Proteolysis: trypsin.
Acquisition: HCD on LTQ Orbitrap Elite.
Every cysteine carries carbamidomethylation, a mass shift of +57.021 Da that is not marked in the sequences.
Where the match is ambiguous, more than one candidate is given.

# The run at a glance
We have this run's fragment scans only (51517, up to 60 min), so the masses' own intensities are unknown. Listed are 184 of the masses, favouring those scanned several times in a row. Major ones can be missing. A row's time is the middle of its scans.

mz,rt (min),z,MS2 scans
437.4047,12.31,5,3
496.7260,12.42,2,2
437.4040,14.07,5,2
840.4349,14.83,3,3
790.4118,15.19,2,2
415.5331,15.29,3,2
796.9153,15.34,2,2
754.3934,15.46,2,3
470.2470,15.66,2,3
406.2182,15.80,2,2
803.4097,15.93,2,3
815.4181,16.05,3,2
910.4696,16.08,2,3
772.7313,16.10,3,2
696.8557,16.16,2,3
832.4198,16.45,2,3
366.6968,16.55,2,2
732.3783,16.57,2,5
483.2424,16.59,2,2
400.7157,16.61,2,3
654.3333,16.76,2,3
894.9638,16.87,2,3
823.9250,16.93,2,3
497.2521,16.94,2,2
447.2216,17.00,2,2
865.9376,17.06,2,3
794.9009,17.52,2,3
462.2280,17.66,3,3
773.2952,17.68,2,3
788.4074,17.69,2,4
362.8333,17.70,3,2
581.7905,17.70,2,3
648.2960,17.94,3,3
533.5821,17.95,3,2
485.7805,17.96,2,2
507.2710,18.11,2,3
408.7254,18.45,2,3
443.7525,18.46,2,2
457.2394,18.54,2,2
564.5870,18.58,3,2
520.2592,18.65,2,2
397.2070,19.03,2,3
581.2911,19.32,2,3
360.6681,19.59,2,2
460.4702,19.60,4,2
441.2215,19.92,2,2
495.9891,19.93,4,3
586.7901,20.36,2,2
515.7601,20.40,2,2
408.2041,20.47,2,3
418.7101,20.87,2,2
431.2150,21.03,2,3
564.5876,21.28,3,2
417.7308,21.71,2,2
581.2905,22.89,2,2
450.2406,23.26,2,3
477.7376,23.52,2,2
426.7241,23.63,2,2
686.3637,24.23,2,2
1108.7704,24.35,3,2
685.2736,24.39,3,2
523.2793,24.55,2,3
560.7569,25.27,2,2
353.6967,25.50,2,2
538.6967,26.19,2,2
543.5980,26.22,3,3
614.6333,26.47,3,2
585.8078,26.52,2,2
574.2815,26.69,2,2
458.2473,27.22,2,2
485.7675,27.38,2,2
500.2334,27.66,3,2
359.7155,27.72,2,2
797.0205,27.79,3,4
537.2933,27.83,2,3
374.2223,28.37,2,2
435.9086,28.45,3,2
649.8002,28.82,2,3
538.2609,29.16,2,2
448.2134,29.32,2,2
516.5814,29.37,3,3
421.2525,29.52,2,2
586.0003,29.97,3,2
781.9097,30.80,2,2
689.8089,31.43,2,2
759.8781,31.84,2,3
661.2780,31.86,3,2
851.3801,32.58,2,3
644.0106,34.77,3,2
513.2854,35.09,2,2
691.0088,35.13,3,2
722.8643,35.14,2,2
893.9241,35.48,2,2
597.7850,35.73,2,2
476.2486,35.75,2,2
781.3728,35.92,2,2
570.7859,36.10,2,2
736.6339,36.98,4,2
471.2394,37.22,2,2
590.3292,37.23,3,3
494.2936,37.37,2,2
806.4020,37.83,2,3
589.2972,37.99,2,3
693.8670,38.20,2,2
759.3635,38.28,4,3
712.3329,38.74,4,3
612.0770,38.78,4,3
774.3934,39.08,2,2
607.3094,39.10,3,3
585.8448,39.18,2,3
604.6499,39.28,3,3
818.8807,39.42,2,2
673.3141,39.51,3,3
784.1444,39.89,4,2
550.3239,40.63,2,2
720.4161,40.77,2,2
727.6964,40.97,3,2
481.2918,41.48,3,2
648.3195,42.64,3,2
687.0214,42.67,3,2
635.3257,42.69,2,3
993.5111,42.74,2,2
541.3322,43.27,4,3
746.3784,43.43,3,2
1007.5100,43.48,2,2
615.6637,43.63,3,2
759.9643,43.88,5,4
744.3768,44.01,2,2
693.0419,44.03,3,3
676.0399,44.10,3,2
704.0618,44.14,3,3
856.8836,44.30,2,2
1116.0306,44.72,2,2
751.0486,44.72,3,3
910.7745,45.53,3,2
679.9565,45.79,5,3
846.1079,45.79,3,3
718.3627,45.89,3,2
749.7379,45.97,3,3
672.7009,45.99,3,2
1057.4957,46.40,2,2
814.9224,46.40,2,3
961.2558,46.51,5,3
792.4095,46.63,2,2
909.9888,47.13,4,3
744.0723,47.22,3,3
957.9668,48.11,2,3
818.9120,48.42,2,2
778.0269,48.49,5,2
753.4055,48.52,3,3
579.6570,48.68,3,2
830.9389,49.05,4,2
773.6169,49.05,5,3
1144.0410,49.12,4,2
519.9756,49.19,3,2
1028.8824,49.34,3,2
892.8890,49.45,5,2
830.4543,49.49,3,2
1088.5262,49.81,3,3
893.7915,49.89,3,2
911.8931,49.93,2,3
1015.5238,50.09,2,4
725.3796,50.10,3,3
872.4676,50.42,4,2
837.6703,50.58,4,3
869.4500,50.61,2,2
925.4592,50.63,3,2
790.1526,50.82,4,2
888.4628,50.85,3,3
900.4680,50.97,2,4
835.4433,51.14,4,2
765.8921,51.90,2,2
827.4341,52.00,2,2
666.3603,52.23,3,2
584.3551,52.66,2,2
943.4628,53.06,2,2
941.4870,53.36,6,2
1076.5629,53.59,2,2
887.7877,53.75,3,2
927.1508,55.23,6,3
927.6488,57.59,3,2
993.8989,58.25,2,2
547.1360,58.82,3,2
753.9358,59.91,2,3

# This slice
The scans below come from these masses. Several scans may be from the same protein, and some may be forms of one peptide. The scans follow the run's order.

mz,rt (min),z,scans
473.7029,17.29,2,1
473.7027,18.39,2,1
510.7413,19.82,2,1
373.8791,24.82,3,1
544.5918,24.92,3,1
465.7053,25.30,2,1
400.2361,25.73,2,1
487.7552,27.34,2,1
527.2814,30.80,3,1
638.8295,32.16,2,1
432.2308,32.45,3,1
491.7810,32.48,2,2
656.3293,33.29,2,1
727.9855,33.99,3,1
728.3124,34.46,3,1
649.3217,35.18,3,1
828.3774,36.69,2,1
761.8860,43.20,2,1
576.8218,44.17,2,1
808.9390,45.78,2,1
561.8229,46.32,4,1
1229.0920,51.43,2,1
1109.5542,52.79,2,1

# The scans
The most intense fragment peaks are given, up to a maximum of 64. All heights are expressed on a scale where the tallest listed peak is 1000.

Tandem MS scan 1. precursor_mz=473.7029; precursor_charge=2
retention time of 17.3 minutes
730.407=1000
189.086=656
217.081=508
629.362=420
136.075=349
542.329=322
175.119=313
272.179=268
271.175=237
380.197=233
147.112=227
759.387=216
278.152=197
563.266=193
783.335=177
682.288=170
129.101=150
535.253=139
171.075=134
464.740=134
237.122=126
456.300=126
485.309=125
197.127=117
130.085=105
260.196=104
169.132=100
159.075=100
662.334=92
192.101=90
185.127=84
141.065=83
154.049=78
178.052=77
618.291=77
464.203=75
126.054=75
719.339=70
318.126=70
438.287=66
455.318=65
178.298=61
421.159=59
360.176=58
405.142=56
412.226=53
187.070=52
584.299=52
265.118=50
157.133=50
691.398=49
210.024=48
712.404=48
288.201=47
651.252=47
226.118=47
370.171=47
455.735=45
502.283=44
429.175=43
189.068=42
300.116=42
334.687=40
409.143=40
First choice: YTM(+15.99)AADMK
Certainty: confident
Identified fragments:
- 129.101: y1-H2O
- 130.085: y1-NH3
- 136.075: imm Y
- 147.112: y1
- 237.122: a2
- 265.118: b2
- 278.152: y2
- 535.253: y5
- 618.291: y6-CH4SO
- 682.288: y6
- 719.339: y7-CH4SO
- 783.335: y7

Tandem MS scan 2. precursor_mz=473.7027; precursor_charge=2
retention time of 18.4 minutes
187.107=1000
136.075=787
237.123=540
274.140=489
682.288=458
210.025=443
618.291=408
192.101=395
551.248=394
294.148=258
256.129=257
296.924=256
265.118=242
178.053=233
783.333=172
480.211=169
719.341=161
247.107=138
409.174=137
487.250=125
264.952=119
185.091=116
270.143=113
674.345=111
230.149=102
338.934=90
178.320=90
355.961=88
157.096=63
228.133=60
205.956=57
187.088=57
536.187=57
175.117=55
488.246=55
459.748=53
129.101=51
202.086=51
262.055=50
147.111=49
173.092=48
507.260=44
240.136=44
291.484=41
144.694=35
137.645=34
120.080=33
The same precursor as scan 1. A modification may sit on another residue here, which would move the fragments between the two sites. The peaks in common include scan 1's b2, y1, y6 and y7.
First choice: YTMAADM(+15.99)K
Certainty: confident
Identified fragments:
- 129.101: y1-H2O
- 136.075: imm Y
- 147.111: y1
- 230.149: y2-CH4SO
- 237.123: a2
- 247.107: b2-H2O
- 265.118: b2
- 294.148: y2
- 409.174: y3
- 480.211: y4
- 487.250: y5-CH4SO
- 551.248: y5
- 618.291: y6-CH4SO
- 682.288: y6
- 719.341: y7-CH4SO
- 783.333: y7

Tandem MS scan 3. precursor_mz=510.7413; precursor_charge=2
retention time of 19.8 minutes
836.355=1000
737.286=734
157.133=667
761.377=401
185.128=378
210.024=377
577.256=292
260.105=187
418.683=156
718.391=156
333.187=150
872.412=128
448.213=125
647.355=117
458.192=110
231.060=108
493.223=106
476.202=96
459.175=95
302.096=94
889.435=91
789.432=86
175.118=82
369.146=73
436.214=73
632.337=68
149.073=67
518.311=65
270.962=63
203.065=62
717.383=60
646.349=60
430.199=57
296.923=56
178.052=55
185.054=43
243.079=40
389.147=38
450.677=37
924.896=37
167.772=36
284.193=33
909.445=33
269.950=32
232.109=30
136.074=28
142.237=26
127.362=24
First choice: AIVCEDGTR
Certainty: confident
Identified fragments:
- 157.133: a2
- 175.118: y1
- 185.128: b2
- 232.109: int. VC-CO
- 260.105: int. VC
- 284.193: b3
- 302.096: int. EDG
- 333.187: y3
- 369.146: y6^2
- 389.147: int. VCE
- 418.683: y7^2
- 430.199: y4-H2O
- 448.213: y4
- 577.256: y5
- 737.286: y6
- 836.355: y7

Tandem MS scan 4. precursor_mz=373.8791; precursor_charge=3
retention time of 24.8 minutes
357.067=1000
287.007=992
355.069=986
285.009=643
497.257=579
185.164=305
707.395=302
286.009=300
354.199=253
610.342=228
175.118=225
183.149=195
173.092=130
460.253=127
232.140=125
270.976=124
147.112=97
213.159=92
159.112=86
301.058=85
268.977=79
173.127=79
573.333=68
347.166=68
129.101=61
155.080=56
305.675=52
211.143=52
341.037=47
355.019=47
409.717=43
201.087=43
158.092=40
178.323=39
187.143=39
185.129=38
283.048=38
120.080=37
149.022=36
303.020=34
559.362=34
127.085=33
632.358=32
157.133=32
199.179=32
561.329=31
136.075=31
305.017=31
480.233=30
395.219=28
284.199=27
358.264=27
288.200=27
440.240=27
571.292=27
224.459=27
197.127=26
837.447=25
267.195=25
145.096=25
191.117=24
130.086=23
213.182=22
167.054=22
First choice: VIAEPLGGAHR
Certainty: confident
Identified fragments:
- 158.092: y1-NH3
- 175.118: y1
- 185.164: a2
- 213.159: b2
- 284.199: b3
- 305.675: y6^2
- 354.199: y7^2
- 409.717: y8-H2O^2
- 440.240: y4
- 480.233: y5-NH3
- 497.257: y5
- 610.342: y6
- 707.395: y7

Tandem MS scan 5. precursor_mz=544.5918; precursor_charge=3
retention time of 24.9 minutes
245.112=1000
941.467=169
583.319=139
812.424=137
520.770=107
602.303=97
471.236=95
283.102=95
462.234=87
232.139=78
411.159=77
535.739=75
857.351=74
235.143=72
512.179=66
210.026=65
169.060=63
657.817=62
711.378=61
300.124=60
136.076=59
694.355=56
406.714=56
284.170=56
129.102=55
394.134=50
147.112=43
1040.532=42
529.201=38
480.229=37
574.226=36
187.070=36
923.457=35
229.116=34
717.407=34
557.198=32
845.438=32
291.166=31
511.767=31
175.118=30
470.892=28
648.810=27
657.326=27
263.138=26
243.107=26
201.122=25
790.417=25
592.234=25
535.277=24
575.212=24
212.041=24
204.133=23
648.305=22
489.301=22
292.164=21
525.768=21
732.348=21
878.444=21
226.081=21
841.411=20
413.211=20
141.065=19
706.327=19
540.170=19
First choice: EGNQYVETQGLEHK
Certainty: confident
Identified fragments:
- 129.102: y1-H2O
- 136.076: imm Y
- 147.112: y1
- 169.060: b2-H2O
- 187.070: b2
- 201.122: int. VE-CO
- 229.116: int. VE
- 235.143: int. YV-CO
- 243.107: int. NQ
- 263.138: int. YV
- 283.102: b3-H2O
- 284.170: y2
- 292.164: y5^2
- 406.714: y7^2
- 411.159: b4-H2O
- 413.211: y3
- 462.234: y8-H2O^2
- 471.236: y8^2
- 511.767: y9-H2O^2
- 520.770: y9^2
- 574.226: b5-H2O
- 575.212: b5-NH3
- 583.319: y5
- 592.234: b5
- 602.303: y10^2
- 657.326: y11-H2O^2
- 657.817: y11-NH3^2
- 694.355: y6-NH3
- 711.378: y6
- 812.424: y7
- 923.457: y8-H2O
- 941.467: y8
- 1040.532: y9

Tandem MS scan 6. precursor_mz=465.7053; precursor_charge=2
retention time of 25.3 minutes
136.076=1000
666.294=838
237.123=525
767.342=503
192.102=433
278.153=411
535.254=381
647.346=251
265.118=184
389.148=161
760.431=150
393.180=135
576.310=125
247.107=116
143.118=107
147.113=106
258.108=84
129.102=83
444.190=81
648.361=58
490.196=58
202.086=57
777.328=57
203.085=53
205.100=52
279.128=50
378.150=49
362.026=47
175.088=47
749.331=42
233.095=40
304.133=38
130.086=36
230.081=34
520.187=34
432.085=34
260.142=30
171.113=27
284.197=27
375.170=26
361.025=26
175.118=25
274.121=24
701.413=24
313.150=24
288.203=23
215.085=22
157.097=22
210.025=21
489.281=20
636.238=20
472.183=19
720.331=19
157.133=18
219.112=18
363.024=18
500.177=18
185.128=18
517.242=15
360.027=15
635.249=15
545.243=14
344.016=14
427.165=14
Compared with scan 2, the neutral mass is about 15.99 Da lighter. Recurring here: scan 2's b2 and y1. Moved by the same mass: scan 2's y2 to 278.153, y3 to 393.180, y5 to 535.254, y6 to 666.294, y7 to 767.342.
First choice: YTMAADMK
Certainty: confident
Identified fragments:
- 129.102: y1-H2O
- 130.086: y1-NH3
- 136.076: imm Y
- 147.113: y1
- 175.088: int. MA-CO
- 203.085: int. MA
- 205.100: int. TM-CO
- 215.085: int. TM-H2O
- 233.095: int. TM
- 237.123: a2
- 247.107: b2-H2O
- 258.108: int. AAD
- 260.142: y2-H2O
- 265.118: b2
- 274.121: int. MAA
- 278.153: y2
- 304.133: int. TMA
- 375.170: y3-H2O
- 378.150: b3-H2O
- 389.148: int. MAAD
- 393.180: y3
- 517.242: y5-H2O
- 535.254: y5
- 635.249: b6-H2O
- 666.294: y6
- 749.331: y7-H2O
- 767.342: y7

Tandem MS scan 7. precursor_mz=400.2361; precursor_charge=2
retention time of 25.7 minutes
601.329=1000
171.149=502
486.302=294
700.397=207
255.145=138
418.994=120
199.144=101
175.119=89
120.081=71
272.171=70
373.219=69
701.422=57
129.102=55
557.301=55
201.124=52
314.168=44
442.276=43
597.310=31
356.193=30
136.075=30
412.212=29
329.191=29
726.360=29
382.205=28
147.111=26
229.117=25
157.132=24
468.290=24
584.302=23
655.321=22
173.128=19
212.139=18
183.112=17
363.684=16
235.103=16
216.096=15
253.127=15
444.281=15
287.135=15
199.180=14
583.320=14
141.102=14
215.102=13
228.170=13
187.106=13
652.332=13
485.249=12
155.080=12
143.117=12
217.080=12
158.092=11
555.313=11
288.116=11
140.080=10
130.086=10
First choice: VVDLTPR
Certainty: confident
Identified fragments:
- 158.092: y1-NH3
- 171.149: a2
- 175.119: y1
- 187.106: int. VD-CO
- 199.144: b2
- 201.124: int. DL-CO
- 215.102: int. VD
- 229.117: int. DL
- 255.145: y2-NH3
- 272.171: y2
- 314.168: b3
- 356.193: y3-NH3
- 373.219: y3
- 468.290: y4-H2O
- 486.302: y4
- 583.320: y5-H2O
- 584.302: y5-NH3
- 601.329: y5
- 700.397: y6

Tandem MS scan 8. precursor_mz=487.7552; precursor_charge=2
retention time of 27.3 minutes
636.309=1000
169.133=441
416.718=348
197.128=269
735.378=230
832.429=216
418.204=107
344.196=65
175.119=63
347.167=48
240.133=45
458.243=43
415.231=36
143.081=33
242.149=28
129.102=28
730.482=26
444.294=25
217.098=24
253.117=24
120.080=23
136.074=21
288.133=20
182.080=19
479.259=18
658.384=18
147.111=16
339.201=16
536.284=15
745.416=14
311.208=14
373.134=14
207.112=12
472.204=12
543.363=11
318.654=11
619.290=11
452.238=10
First choice: AAPVFAAGDR
Certainty: confident
Identified fragments:
- 120.080: imm F
- 143.081: b2
- 169.133: int. PV-CO
- 175.119: y1
- 197.128: int. PV
- 240.133: b3
- 311.208: a4
- 318.654: y6^2
- 339.201: b4
- 344.196: int. PVF
- 347.167: y3
- 415.231: int. APVF
- 416.718: y8^2
- 418.204: y4
- 452.238: y9^2
- 636.309: y6
- 735.378: y7
- 832.429: y8

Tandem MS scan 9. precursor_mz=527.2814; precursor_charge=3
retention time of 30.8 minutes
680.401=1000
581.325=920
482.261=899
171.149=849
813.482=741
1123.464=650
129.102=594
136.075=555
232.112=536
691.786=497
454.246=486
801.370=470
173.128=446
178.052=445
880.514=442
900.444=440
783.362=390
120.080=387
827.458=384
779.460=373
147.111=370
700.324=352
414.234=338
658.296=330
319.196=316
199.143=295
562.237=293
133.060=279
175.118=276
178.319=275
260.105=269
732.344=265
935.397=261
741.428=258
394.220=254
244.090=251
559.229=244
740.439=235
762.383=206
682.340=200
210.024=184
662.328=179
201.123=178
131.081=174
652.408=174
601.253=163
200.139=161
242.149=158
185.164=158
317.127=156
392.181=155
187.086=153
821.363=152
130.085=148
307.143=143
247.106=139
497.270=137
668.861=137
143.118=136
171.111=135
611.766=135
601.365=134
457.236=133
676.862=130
First choice: DQDNKVTVVVYTAK
Certainty: confident
Identified fragments:
- 129.102: y1-H2O
- 130.085: y1-NH3
- 136.075: imm Y
- 147.111: y1
- 200.139: y2-H2O
- 201.123: y2-NH3
- 244.090: b2
- 319.196: y3
- 392.181: b7-H2O^2
- 457.236: int. DNKV
- 482.261: y4
- 581.325: y5
- 601.253: b5
- 680.401: y6
- 700.324: b6
- 779.460: y7
- 783.362: b7-H2O
- 801.370: b7
- 880.514: y8
- 900.444: b8

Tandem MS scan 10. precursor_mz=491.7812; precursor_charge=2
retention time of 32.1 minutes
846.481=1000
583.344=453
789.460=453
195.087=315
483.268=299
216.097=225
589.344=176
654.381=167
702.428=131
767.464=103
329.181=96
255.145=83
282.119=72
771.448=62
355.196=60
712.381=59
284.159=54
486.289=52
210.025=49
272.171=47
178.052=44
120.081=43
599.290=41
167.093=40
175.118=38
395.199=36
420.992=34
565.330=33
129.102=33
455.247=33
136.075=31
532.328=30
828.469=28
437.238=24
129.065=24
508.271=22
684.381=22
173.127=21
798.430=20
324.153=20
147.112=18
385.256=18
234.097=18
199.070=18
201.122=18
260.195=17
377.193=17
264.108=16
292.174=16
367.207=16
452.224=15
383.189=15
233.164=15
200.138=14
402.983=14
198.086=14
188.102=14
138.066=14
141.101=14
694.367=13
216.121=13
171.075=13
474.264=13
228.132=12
First choice: TNLAPPELK
Certainty: confident
Identified fragments:
- 129.102: y1-H2O
- 147.112: y1
- 188.102: a2
- 198.086: b2-H2O
- 199.070: b2-NH3
- 216.097: b2
- 260.195: y2
- 292.174: y5^2
- 324.153: int. PPE
- 329.181: b3
- 383.189: b4-NH3
- 437.238: int. PPEL
- 483.268: precursor-NH3^2
- 486.289: y4
- 565.330: y5-H2O
- 583.344: y5
- 654.381: y6
- 767.464: y7
Further peaks fit a co-eluting peptide: HGSLGFLPR/2 at m/z 492.27, with y1 175.118, b2 195.087, y2 272.171, b3 282.119, y3 385.256, b4 395.199, b5 452.224, y5 589.344, b6 599.290, y6 702.428, y7 789.460, y8 846.481

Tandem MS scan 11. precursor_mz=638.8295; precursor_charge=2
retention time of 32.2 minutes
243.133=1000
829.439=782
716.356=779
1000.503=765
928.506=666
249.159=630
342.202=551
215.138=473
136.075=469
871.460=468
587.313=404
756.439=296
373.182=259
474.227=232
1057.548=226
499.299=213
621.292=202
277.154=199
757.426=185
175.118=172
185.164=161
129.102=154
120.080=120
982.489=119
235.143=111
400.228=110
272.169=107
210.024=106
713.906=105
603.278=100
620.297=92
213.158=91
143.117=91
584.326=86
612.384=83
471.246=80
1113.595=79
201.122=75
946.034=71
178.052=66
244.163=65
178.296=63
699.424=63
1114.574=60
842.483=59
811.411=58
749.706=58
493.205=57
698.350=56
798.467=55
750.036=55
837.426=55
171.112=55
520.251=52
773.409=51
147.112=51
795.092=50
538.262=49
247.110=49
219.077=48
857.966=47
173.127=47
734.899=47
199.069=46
First choice: YLEDGSIVQPR
Certainty: confident
Identified fragments:
- 136.075: imm Y
- 175.118: y1
- 249.159: a2
- 272.169: y2
- 277.154: b2
- 400.228: y3
- 499.299: y4
- 612.384: y5
- 699.424: y6
- 756.439: y7
- 871.460: y8
- 982.489: y9-H2O
- 1000.503: y9
- 1113.595: y10

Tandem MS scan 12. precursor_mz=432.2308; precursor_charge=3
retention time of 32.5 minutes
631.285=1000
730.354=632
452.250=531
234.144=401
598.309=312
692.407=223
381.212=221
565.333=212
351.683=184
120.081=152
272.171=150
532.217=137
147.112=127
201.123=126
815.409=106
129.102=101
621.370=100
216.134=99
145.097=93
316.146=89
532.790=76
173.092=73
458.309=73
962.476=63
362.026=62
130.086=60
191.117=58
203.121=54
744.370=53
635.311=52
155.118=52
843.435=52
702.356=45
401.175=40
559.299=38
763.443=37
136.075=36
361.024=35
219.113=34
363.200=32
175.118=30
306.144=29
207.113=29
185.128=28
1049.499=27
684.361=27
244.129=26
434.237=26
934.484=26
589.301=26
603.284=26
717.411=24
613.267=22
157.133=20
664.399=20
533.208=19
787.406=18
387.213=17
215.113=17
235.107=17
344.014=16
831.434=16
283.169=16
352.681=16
First choice: VMREDVIAFSK
Certainty: confident
Identified fragments:
- 120.081: imm F
- 129.102: y1-H2O
- 130.086: y1-NH3
- 147.112: y1
- 157.133: int. IA-CO
- 185.128: int. IA
- 191.117: int. AF-CO
- 203.121: a2
- 207.113: int. FS-CO
- 216.134: y2-H2O
- 219.113: int. AF
- 234.144: y2
- 235.107: int. FS
- 283.169: y5^2
- 306.144: int. AFS
- 316.146: b5^2
- 363.200: y3-H2O
- 381.212: y3
- 387.213: b3
- 401.175: int. RED
- 434.237: y4-H2O
- 452.250: y4
- 532.217: int. MRED
- 532.790: y9^2
- 565.333: y5
- 589.301: y10-H2O^2
- 598.309: y10^2
- 631.285: b5
- 664.399: y6
- 702.356: a6
- 730.354: b6
- 843.435: b7

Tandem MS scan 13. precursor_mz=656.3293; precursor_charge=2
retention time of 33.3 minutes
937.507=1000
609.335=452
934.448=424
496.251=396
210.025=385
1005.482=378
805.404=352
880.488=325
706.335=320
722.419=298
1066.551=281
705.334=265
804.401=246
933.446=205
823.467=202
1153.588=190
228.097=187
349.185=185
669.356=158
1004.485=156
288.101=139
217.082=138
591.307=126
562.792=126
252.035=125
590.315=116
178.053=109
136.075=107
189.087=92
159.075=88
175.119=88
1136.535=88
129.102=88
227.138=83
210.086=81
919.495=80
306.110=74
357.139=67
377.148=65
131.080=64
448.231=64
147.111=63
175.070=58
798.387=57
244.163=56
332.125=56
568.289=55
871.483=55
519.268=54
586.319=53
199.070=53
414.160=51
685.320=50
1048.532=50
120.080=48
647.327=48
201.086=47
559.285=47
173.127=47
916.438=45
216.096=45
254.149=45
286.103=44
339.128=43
First choice: ASSEGGTIIFSSR
Certainty: confident
Identified fragments:
- 120.080: imm F
- 131.080: a2
- 159.075: b2
- 175.070: int. SS
- 175.119: y1
- 189.087: int. SE-CO
- 199.070: int. SE-H2O
- 216.096: int. GGT
- 217.082: int. SE
- 228.097: b3-H2O
- 349.185: y3
- 357.139: b4-H2O
- 414.160: b5-H2O
- 496.251: y4
- 568.289: y11-H2O^2
- 609.335: y5
- 647.327: precursor-H2O^2
- 685.320: b8-H2O
- 722.419: y6
- 823.467: y7
- 880.488: y8
- 919.495: y9-H2O
- 937.507: y9
- 1048.532: y10-H2O
- 1066.551: y10
- 1153.588: y11

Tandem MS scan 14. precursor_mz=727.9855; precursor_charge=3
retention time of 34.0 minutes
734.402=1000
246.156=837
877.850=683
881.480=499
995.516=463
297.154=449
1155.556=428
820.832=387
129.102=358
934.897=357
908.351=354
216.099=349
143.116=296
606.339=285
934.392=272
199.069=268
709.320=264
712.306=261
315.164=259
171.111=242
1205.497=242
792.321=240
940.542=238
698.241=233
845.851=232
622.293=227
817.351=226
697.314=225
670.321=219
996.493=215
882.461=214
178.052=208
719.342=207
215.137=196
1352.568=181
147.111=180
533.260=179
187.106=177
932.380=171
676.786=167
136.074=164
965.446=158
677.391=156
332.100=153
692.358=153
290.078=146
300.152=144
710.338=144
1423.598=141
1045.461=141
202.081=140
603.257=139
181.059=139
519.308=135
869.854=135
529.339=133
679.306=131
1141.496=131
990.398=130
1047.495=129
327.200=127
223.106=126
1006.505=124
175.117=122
First choice: VSQINGCAFCLDM(+15.99)HTADAR
Certainty: confident
Identified fragments:
- 175.117: y1
- 187.106: b2
- 246.156: y2
- 297.154: b3-H2O
- 315.164: b3
- 332.100: int. NGC
- 533.260: y5
- 603.257: y10^2
- 670.321: y6
- 676.786: y11^2
- 712.306: y12^2
- 792.321: y13^2
- 817.351: y7
- 820.832: y14^2
- 845.851: y15-CH4SO^2
- 877.850: y15^2
- 932.380: y8
- 934.392: y16^2
- 934.897: y16^2+i
- 1045.461: y9
- 1141.496: y10-CH4SO
- 1205.497: y10
- 1352.568: y11
- 1423.598: y12

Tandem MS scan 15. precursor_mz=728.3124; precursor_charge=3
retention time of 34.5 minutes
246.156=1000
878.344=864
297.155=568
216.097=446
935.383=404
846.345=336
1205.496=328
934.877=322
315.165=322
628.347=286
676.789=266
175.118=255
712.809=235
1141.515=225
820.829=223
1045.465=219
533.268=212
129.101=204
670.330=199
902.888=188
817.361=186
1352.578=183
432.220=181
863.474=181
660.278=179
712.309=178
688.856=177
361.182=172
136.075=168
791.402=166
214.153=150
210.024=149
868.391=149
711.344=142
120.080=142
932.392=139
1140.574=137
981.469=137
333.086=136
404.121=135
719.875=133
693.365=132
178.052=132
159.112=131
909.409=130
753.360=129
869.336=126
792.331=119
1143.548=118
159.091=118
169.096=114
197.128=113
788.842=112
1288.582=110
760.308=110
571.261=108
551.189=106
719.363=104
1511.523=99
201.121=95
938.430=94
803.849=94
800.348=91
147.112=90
Compared with scan 14, this peptide measures about 0.98 Da heavier. The peaks in common include that scan's y8, y9, y10, y11, y11^2, y12^2, y13^2 and y14^2. Moved by the same mass, divided by the ion's charge: that scan's y15^2 to 878.344, y16^2 to 934.877.
First choice: VSQIN(+0.98)GCAFCLDM(+15.99)HTADAR
Certainty: fairly confident
Identified fragments:
- 120.080: imm F
- 159.112: a2
- 169.096: b2-H2O
- 175.118: y1
- 216.097: int. SQ
- 246.156: y2
- 297.155: b3-H2O
- 315.165: b3
- 333.086: int. N(+0.98)GC
- 361.182: y3
- 404.121: int. N(+0.98)GCA
- 432.220: y4
- 533.268: y5
- 670.330: y6
- 676.789: y11^2
- 712.309: y12^2
- 712.809: y12^2+i
- 753.360: y7-CH4SO
- 792.331: y13^2
- 800.348: y7-NH3
- 817.361: y7
- 820.829: y14^2
- 846.345: y15-CH4SO^2
- 868.391: y8-CH4SO
- 869.336: y15-H2O^2
- 878.344: y15^2
- 902.888: b16-H2O^2
- 932.392: y8
- 934.877: y16^2
- 935.383: y16^2+i
- 981.469: y9-CH4SO
- 1045.465: y9
- 1205.496: y10
- 1352.578: y11

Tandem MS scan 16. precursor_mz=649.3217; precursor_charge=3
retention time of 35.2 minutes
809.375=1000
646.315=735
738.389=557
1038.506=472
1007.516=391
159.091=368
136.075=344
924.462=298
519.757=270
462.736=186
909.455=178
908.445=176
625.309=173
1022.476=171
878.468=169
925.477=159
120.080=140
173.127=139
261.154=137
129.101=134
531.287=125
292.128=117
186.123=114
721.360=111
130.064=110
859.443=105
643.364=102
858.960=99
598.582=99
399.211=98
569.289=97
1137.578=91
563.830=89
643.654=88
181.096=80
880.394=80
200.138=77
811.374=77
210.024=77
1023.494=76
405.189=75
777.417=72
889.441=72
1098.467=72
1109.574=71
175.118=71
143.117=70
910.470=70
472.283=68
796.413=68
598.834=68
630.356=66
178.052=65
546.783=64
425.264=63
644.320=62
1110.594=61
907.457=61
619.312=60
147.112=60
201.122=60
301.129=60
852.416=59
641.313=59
First choice: NQRPELWNVYN(+0.98)GNVNK
Certainty: confident
Identified fragments:
- 129.101: y1-H2O
- 136.075: imm Y
- 147.112: y1
- 159.091: imm W
- 261.154: y2
- 301.129: int. WN
- 399.211: b3
- 405.189: y7^2
- 462.736: b7^2
- 519.757: b8^2
- 531.287: y5
- 569.289: b9^2
- 625.309: b5
- 643.654: precursor-NH3^3
- 646.315: y6
- 721.360: b6-NH3
- 738.389: b6
- 809.375: y7
- 852.416: y14^2
- 908.445: y8
- 909.455: y8+i
- 924.462: b7
- 1022.476: y9
- 1038.506: b8
- 1109.574: a9
- 1137.578: b9

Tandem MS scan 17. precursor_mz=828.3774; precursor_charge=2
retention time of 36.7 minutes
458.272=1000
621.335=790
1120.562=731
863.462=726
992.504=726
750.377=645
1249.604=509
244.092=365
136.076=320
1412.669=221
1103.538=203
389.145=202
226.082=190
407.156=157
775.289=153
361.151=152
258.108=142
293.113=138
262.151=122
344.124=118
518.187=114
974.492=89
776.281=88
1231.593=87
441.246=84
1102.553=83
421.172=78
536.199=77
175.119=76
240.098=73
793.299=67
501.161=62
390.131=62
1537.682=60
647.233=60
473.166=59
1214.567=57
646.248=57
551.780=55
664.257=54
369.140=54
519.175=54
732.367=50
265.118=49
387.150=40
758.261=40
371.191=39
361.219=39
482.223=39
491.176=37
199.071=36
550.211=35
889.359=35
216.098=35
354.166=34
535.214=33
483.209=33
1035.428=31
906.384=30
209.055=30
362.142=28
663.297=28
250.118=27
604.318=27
First choice: ENYEQELEYPVSR
Certainty: confident
Identified fragments:
- 136.076: imm Y
- 175.119: y1
- 216.098: a2
- 226.082: b2-H2O
- 240.098: int. EQ-H2O
- 244.092: b2
- 258.108: int. EQ
- 262.151: y2
- 265.118: int. YE-CO
- 293.113: int. YE
- 361.219: y3
- 369.140: int. EQE-H2O
- 371.191: int. QEL
- 387.150: int. EQE
- 389.145: b3-H2O
- 390.131: b3-NH3
- 407.156: b3
- 421.172: int. YEQ
- 441.246: y4-NH3
- 458.272: y4
- 518.187: b4-H2O
- 519.175: b4-NH3
- 535.214: int. NYEQ
- 536.199: b4
- 550.211: int. YEQE
- 551.780: y9-H2O^2
- 621.335: y5
- 646.248: b5-H2O
- 647.233: b5-NH3
- 664.257: b5
- 732.367: y6-H2O
- 750.377: y6
- 775.289: b6-H2O
- 793.299: b6
- 863.462: y7
- 889.359: b7-NH3
- 906.384: b7
- 974.492: y8-H2O
- 992.504: y8
- 1035.428: b8
- 1102.553: y9-H2O
- 1103.538: y9-NH3
- 1120.562: y9
- 1231.593: y10-H2O
- 1249.604: y10
- 1412.669: y11

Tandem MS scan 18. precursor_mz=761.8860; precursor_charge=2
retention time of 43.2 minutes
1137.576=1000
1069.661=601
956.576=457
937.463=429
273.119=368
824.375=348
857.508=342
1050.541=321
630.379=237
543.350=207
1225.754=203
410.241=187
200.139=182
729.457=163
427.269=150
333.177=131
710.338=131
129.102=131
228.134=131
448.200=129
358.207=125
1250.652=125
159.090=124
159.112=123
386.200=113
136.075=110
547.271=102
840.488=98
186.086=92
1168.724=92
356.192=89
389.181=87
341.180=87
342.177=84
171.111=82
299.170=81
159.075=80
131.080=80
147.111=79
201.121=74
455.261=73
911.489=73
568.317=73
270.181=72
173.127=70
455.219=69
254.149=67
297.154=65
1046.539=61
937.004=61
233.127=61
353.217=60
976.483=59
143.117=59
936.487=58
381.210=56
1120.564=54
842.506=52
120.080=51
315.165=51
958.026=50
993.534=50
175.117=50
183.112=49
First choice: SANISLINYVDGEK
Certainty: confident
Identified fragments:
- 129.102: y1-H2O
- 131.080: a2
- 136.075: imm Y
- 147.111: y1
- 159.075: b2
- 173.127: int. IS-CO
- 183.112: int. IS-H2O
- 186.086: int. AN
- 200.139: int. NI-CO
- 201.121: int. IS
- 228.134: int. NI
- 273.119: b3
- 315.165: y3-H2O
- 333.177: y3
- 358.207: a4
- 386.200: b4
- 448.200: y4
- 455.219: b5-H2O
- 547.271: y5
- 568.317: b6-H2O
- 710.338: y6
- 824.375: y7
- 937.463: y8
- 1050.541: y9
- 1120.564: y10-NH3
- 1137.576: y10
- 1250.652: y11
Further peaks fit a co-eluting peptide: LGQGVLVQVSPSLVK/2 at m/z 762.46, with b2 171.111, b3 299.170, b4 356.192, b5 455.261, y5 543.350, y6 630.379, y8 857.508, y9 956.576, y10 1069.661, y11 1168.724, y12 1225.754

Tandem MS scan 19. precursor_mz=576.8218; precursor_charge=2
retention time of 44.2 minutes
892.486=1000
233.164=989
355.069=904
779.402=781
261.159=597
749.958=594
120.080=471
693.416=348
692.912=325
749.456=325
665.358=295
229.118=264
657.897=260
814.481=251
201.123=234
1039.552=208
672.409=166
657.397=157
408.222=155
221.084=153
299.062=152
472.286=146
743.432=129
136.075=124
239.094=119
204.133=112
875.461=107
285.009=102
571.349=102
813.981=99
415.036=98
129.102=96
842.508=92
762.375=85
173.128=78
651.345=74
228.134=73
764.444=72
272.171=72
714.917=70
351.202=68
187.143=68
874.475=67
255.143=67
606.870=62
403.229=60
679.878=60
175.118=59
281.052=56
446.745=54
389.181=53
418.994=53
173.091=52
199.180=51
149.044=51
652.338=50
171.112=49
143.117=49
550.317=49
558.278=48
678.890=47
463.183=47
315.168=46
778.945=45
First choice: LFINSGLGFGK
Certainty: confident
Identified fragments:
- 120.080: imm F
- 129.102: y1-H2O
- 143.117: int. GL-CO
- 171.112: int. GL
- 204.133: y2
- 228.134: int. IN
- 233.164: a2
- 261.159: b2
- 351.202: y3
- 408.222: y4
- 446.745: y9^2
- 665.358: y7
- 762.375: y8-NH3
- 779.402: y8
- 874.475: y9-H2O
- 875.461: y9-NH3
- 892.486: y9
- 1039.552: y10

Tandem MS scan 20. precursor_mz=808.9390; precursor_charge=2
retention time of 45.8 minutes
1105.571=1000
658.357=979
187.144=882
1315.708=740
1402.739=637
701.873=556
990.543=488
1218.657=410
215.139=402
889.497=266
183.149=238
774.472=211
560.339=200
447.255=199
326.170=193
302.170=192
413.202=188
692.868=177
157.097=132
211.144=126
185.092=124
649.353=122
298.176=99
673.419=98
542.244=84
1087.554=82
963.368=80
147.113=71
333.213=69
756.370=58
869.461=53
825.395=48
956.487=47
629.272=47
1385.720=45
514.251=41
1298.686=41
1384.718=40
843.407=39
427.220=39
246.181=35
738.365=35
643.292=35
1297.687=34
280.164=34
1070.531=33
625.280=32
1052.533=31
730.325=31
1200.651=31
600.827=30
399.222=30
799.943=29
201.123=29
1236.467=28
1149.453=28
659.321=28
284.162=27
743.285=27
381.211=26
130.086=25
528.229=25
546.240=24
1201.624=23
First choice: TISPLDTDTIINSVK
Certainty: confident
Identified fragments:
- 130.086: y1-NH3
- 147.113: y1
- 157.097: int. SP-CO
- 183.149: int. PL-CO
- 185.092: int. SP
- 187.144: a2
- 201.123: int. IS
- 211.144: int. PL
- 215.139: b2
- 246.181: y2
- 280.164: int. ISP-H2O
- 284.162: b3-H2O
- 298.176: int. ISP
- 302.170: b3
- 326.170: int. PLD
- 333.213: y3
- 381.211: b4-H2O
- 399.222: b4
- 413.202: int. SPLD
- 427.220: int. PLDT
- 447.255: y4
- 542.244: int. PLDTD
- 560.339: y5
- 600.827: y11-H2O^2
- 643.292: int. PLDTDT
- 649.353: y12-H2O^2
- 658.357: y12^2
- 673.419: y6
- 692.868: y13-H2O^2
- 701.873: y13^2
- 774.472: y7
- 825.395: b8-H2O
- 843.407: b8
- 889.497: y8
- 990.543: y9
- 1087.554: y10-H2O
- 1105.571: y10
- 1200.651: y11-H2O
- 1201.624: y11-NH3
- 1218.657: y11
- 1297.687: y12-H2O
- 1298.686: y12-NH3
- 1315.708: y12
- 1384.718: y13-H2O
- 1385.720: y13-NH3
- 1402.739: y13

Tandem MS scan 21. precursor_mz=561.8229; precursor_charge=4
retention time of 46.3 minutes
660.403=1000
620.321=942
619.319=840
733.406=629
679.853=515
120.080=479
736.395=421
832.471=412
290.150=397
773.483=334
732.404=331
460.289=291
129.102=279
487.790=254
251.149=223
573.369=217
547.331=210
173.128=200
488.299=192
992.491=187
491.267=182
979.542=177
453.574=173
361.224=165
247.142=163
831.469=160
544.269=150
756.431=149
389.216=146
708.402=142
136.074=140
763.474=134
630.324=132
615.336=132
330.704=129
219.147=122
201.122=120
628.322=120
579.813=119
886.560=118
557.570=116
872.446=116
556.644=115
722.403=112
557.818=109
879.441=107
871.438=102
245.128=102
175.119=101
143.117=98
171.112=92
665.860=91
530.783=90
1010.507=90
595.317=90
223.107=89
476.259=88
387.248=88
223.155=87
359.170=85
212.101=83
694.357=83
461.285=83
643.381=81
First choice: HLIHSDKDLVAELLSIANKK
Certainty: fairly confident
Identified fragments:
- 129.102: y1-H2O
- 223.155: a2
- 251.149: b2
- 330.704: y6^2
- 387.248: y7^2
- 453.574: b12^3
- 460.289: y4
- 491.267: b13^3
- 557.570: precursor-NH3^4
- 557.818: precursor-NH3^4+i
- 573.369: y5
- 579.813: b10^2
- 615.336: b11^2
- 643.381: y6-NH3
- 660.403: y6
- 679.853: b12^2
- 736.395: b13^2
- 773.483: y7
- 886.560: y8

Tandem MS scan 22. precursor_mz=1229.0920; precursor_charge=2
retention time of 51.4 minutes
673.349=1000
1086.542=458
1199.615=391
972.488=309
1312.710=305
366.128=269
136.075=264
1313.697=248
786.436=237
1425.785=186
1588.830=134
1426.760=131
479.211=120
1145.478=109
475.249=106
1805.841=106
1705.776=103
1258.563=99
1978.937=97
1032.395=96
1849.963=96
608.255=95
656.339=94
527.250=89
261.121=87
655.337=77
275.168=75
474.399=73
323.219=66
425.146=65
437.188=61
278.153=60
First choice: SDYLETCYLLLNGELPTAEQK
Certainty: confident
Identified fragments:
- 136.075: imm Y
- 275.168: y2
- 366.128: b3
- 425.146: int. TCY
- 475.249: y4
- 479.211: b4
- 608.255: b5
- 655.337: y6-H2O
- 673.349: y6
- 786.436: y7
- 972.488: y9
- 1032.395: b8
- 1086.542: y10
- 1145.478: b9
- 1199.615: y11
- 1258.563: b10
- 1312.710: y12
- 1425.785: y13
- 1588.830: y14
- 1849.963: y16

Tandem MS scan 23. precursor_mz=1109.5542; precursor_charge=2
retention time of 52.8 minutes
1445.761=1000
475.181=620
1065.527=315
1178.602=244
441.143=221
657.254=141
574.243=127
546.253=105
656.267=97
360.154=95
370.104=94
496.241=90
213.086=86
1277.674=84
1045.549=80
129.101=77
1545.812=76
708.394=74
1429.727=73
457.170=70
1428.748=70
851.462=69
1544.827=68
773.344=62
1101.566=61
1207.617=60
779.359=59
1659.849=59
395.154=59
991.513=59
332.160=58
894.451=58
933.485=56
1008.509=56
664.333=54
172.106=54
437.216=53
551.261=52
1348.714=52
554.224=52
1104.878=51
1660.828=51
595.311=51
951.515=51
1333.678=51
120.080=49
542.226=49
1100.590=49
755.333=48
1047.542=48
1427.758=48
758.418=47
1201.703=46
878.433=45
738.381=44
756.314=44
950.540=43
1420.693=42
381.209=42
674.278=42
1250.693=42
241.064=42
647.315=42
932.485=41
First choice: QAPDFDVPAVLGNGEIVDSFK
Certainty: confident
Identified fragments:
- 120.080: imm F
- 129.101: y1-H2O
- 172.106: a2
- 213.086: int. PD
- 360.154: int. PDF
- 381.209: y3
- 395.154: b4-NH3
- 475.181: int. PDFD
- 496.241: y4
- 542.226: b5-NH3
- 595.311: y5
- 656.267: b6-H2O
- 657.254: b6-NH3
- 674.278: b6
- 708.394: y6
- 755.333: b7-H2O
- 756.314: b7-NH3
- 773.344: b7
- 894.451: y8
- 1008.509: y9
- 1065.527: y10
- 1178.602: y11
- 1277.674: y12
- 1348.714: y13
- 1427.758: y14-H2O
- 1428.748: y14-NH3
- 1445.761: y14
- 1544.827: y15
- 1659.849: y16

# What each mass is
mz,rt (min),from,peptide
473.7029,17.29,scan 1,YTM(+15.99)AADMK
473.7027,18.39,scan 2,YTMAADM(+15.99)K
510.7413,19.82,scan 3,AIVCEDGTR
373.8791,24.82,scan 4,VIAEPLGGAHR
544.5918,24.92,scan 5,EGNQYVETQGLEHK
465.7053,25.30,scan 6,YTMAADMK
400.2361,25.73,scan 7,VVDLTPR
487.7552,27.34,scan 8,AAPVFAAGDR
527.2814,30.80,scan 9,DQDNKVTVVVYTAK
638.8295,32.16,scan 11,YLEDGSIVQPR
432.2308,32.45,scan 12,VMREDVIAFSK
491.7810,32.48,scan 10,TNLAPPELK
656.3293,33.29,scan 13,ASSEGGTIIFSSR
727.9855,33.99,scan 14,VSQINGCAFCLDM(+15.99)HTADAR
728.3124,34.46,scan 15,VSQIN(+0.98)GCAFCLDM(+15.99)HTADAR
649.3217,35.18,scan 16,NQRPELWNVYN(+0.98)GNVNK
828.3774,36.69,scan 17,ENYEQELEYPVSR
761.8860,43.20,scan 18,SANISLINYVDGEK
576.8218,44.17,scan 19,LFINSGLGFGK
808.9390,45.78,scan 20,TISPLDTDTIINSVK
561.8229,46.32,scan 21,HLIHSDKDLVAELLSIANKK
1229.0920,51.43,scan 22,SDYLETCYLLLNGELPTAEQK
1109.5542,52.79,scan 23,QAPDFDVPAVLGNGEIVDSFK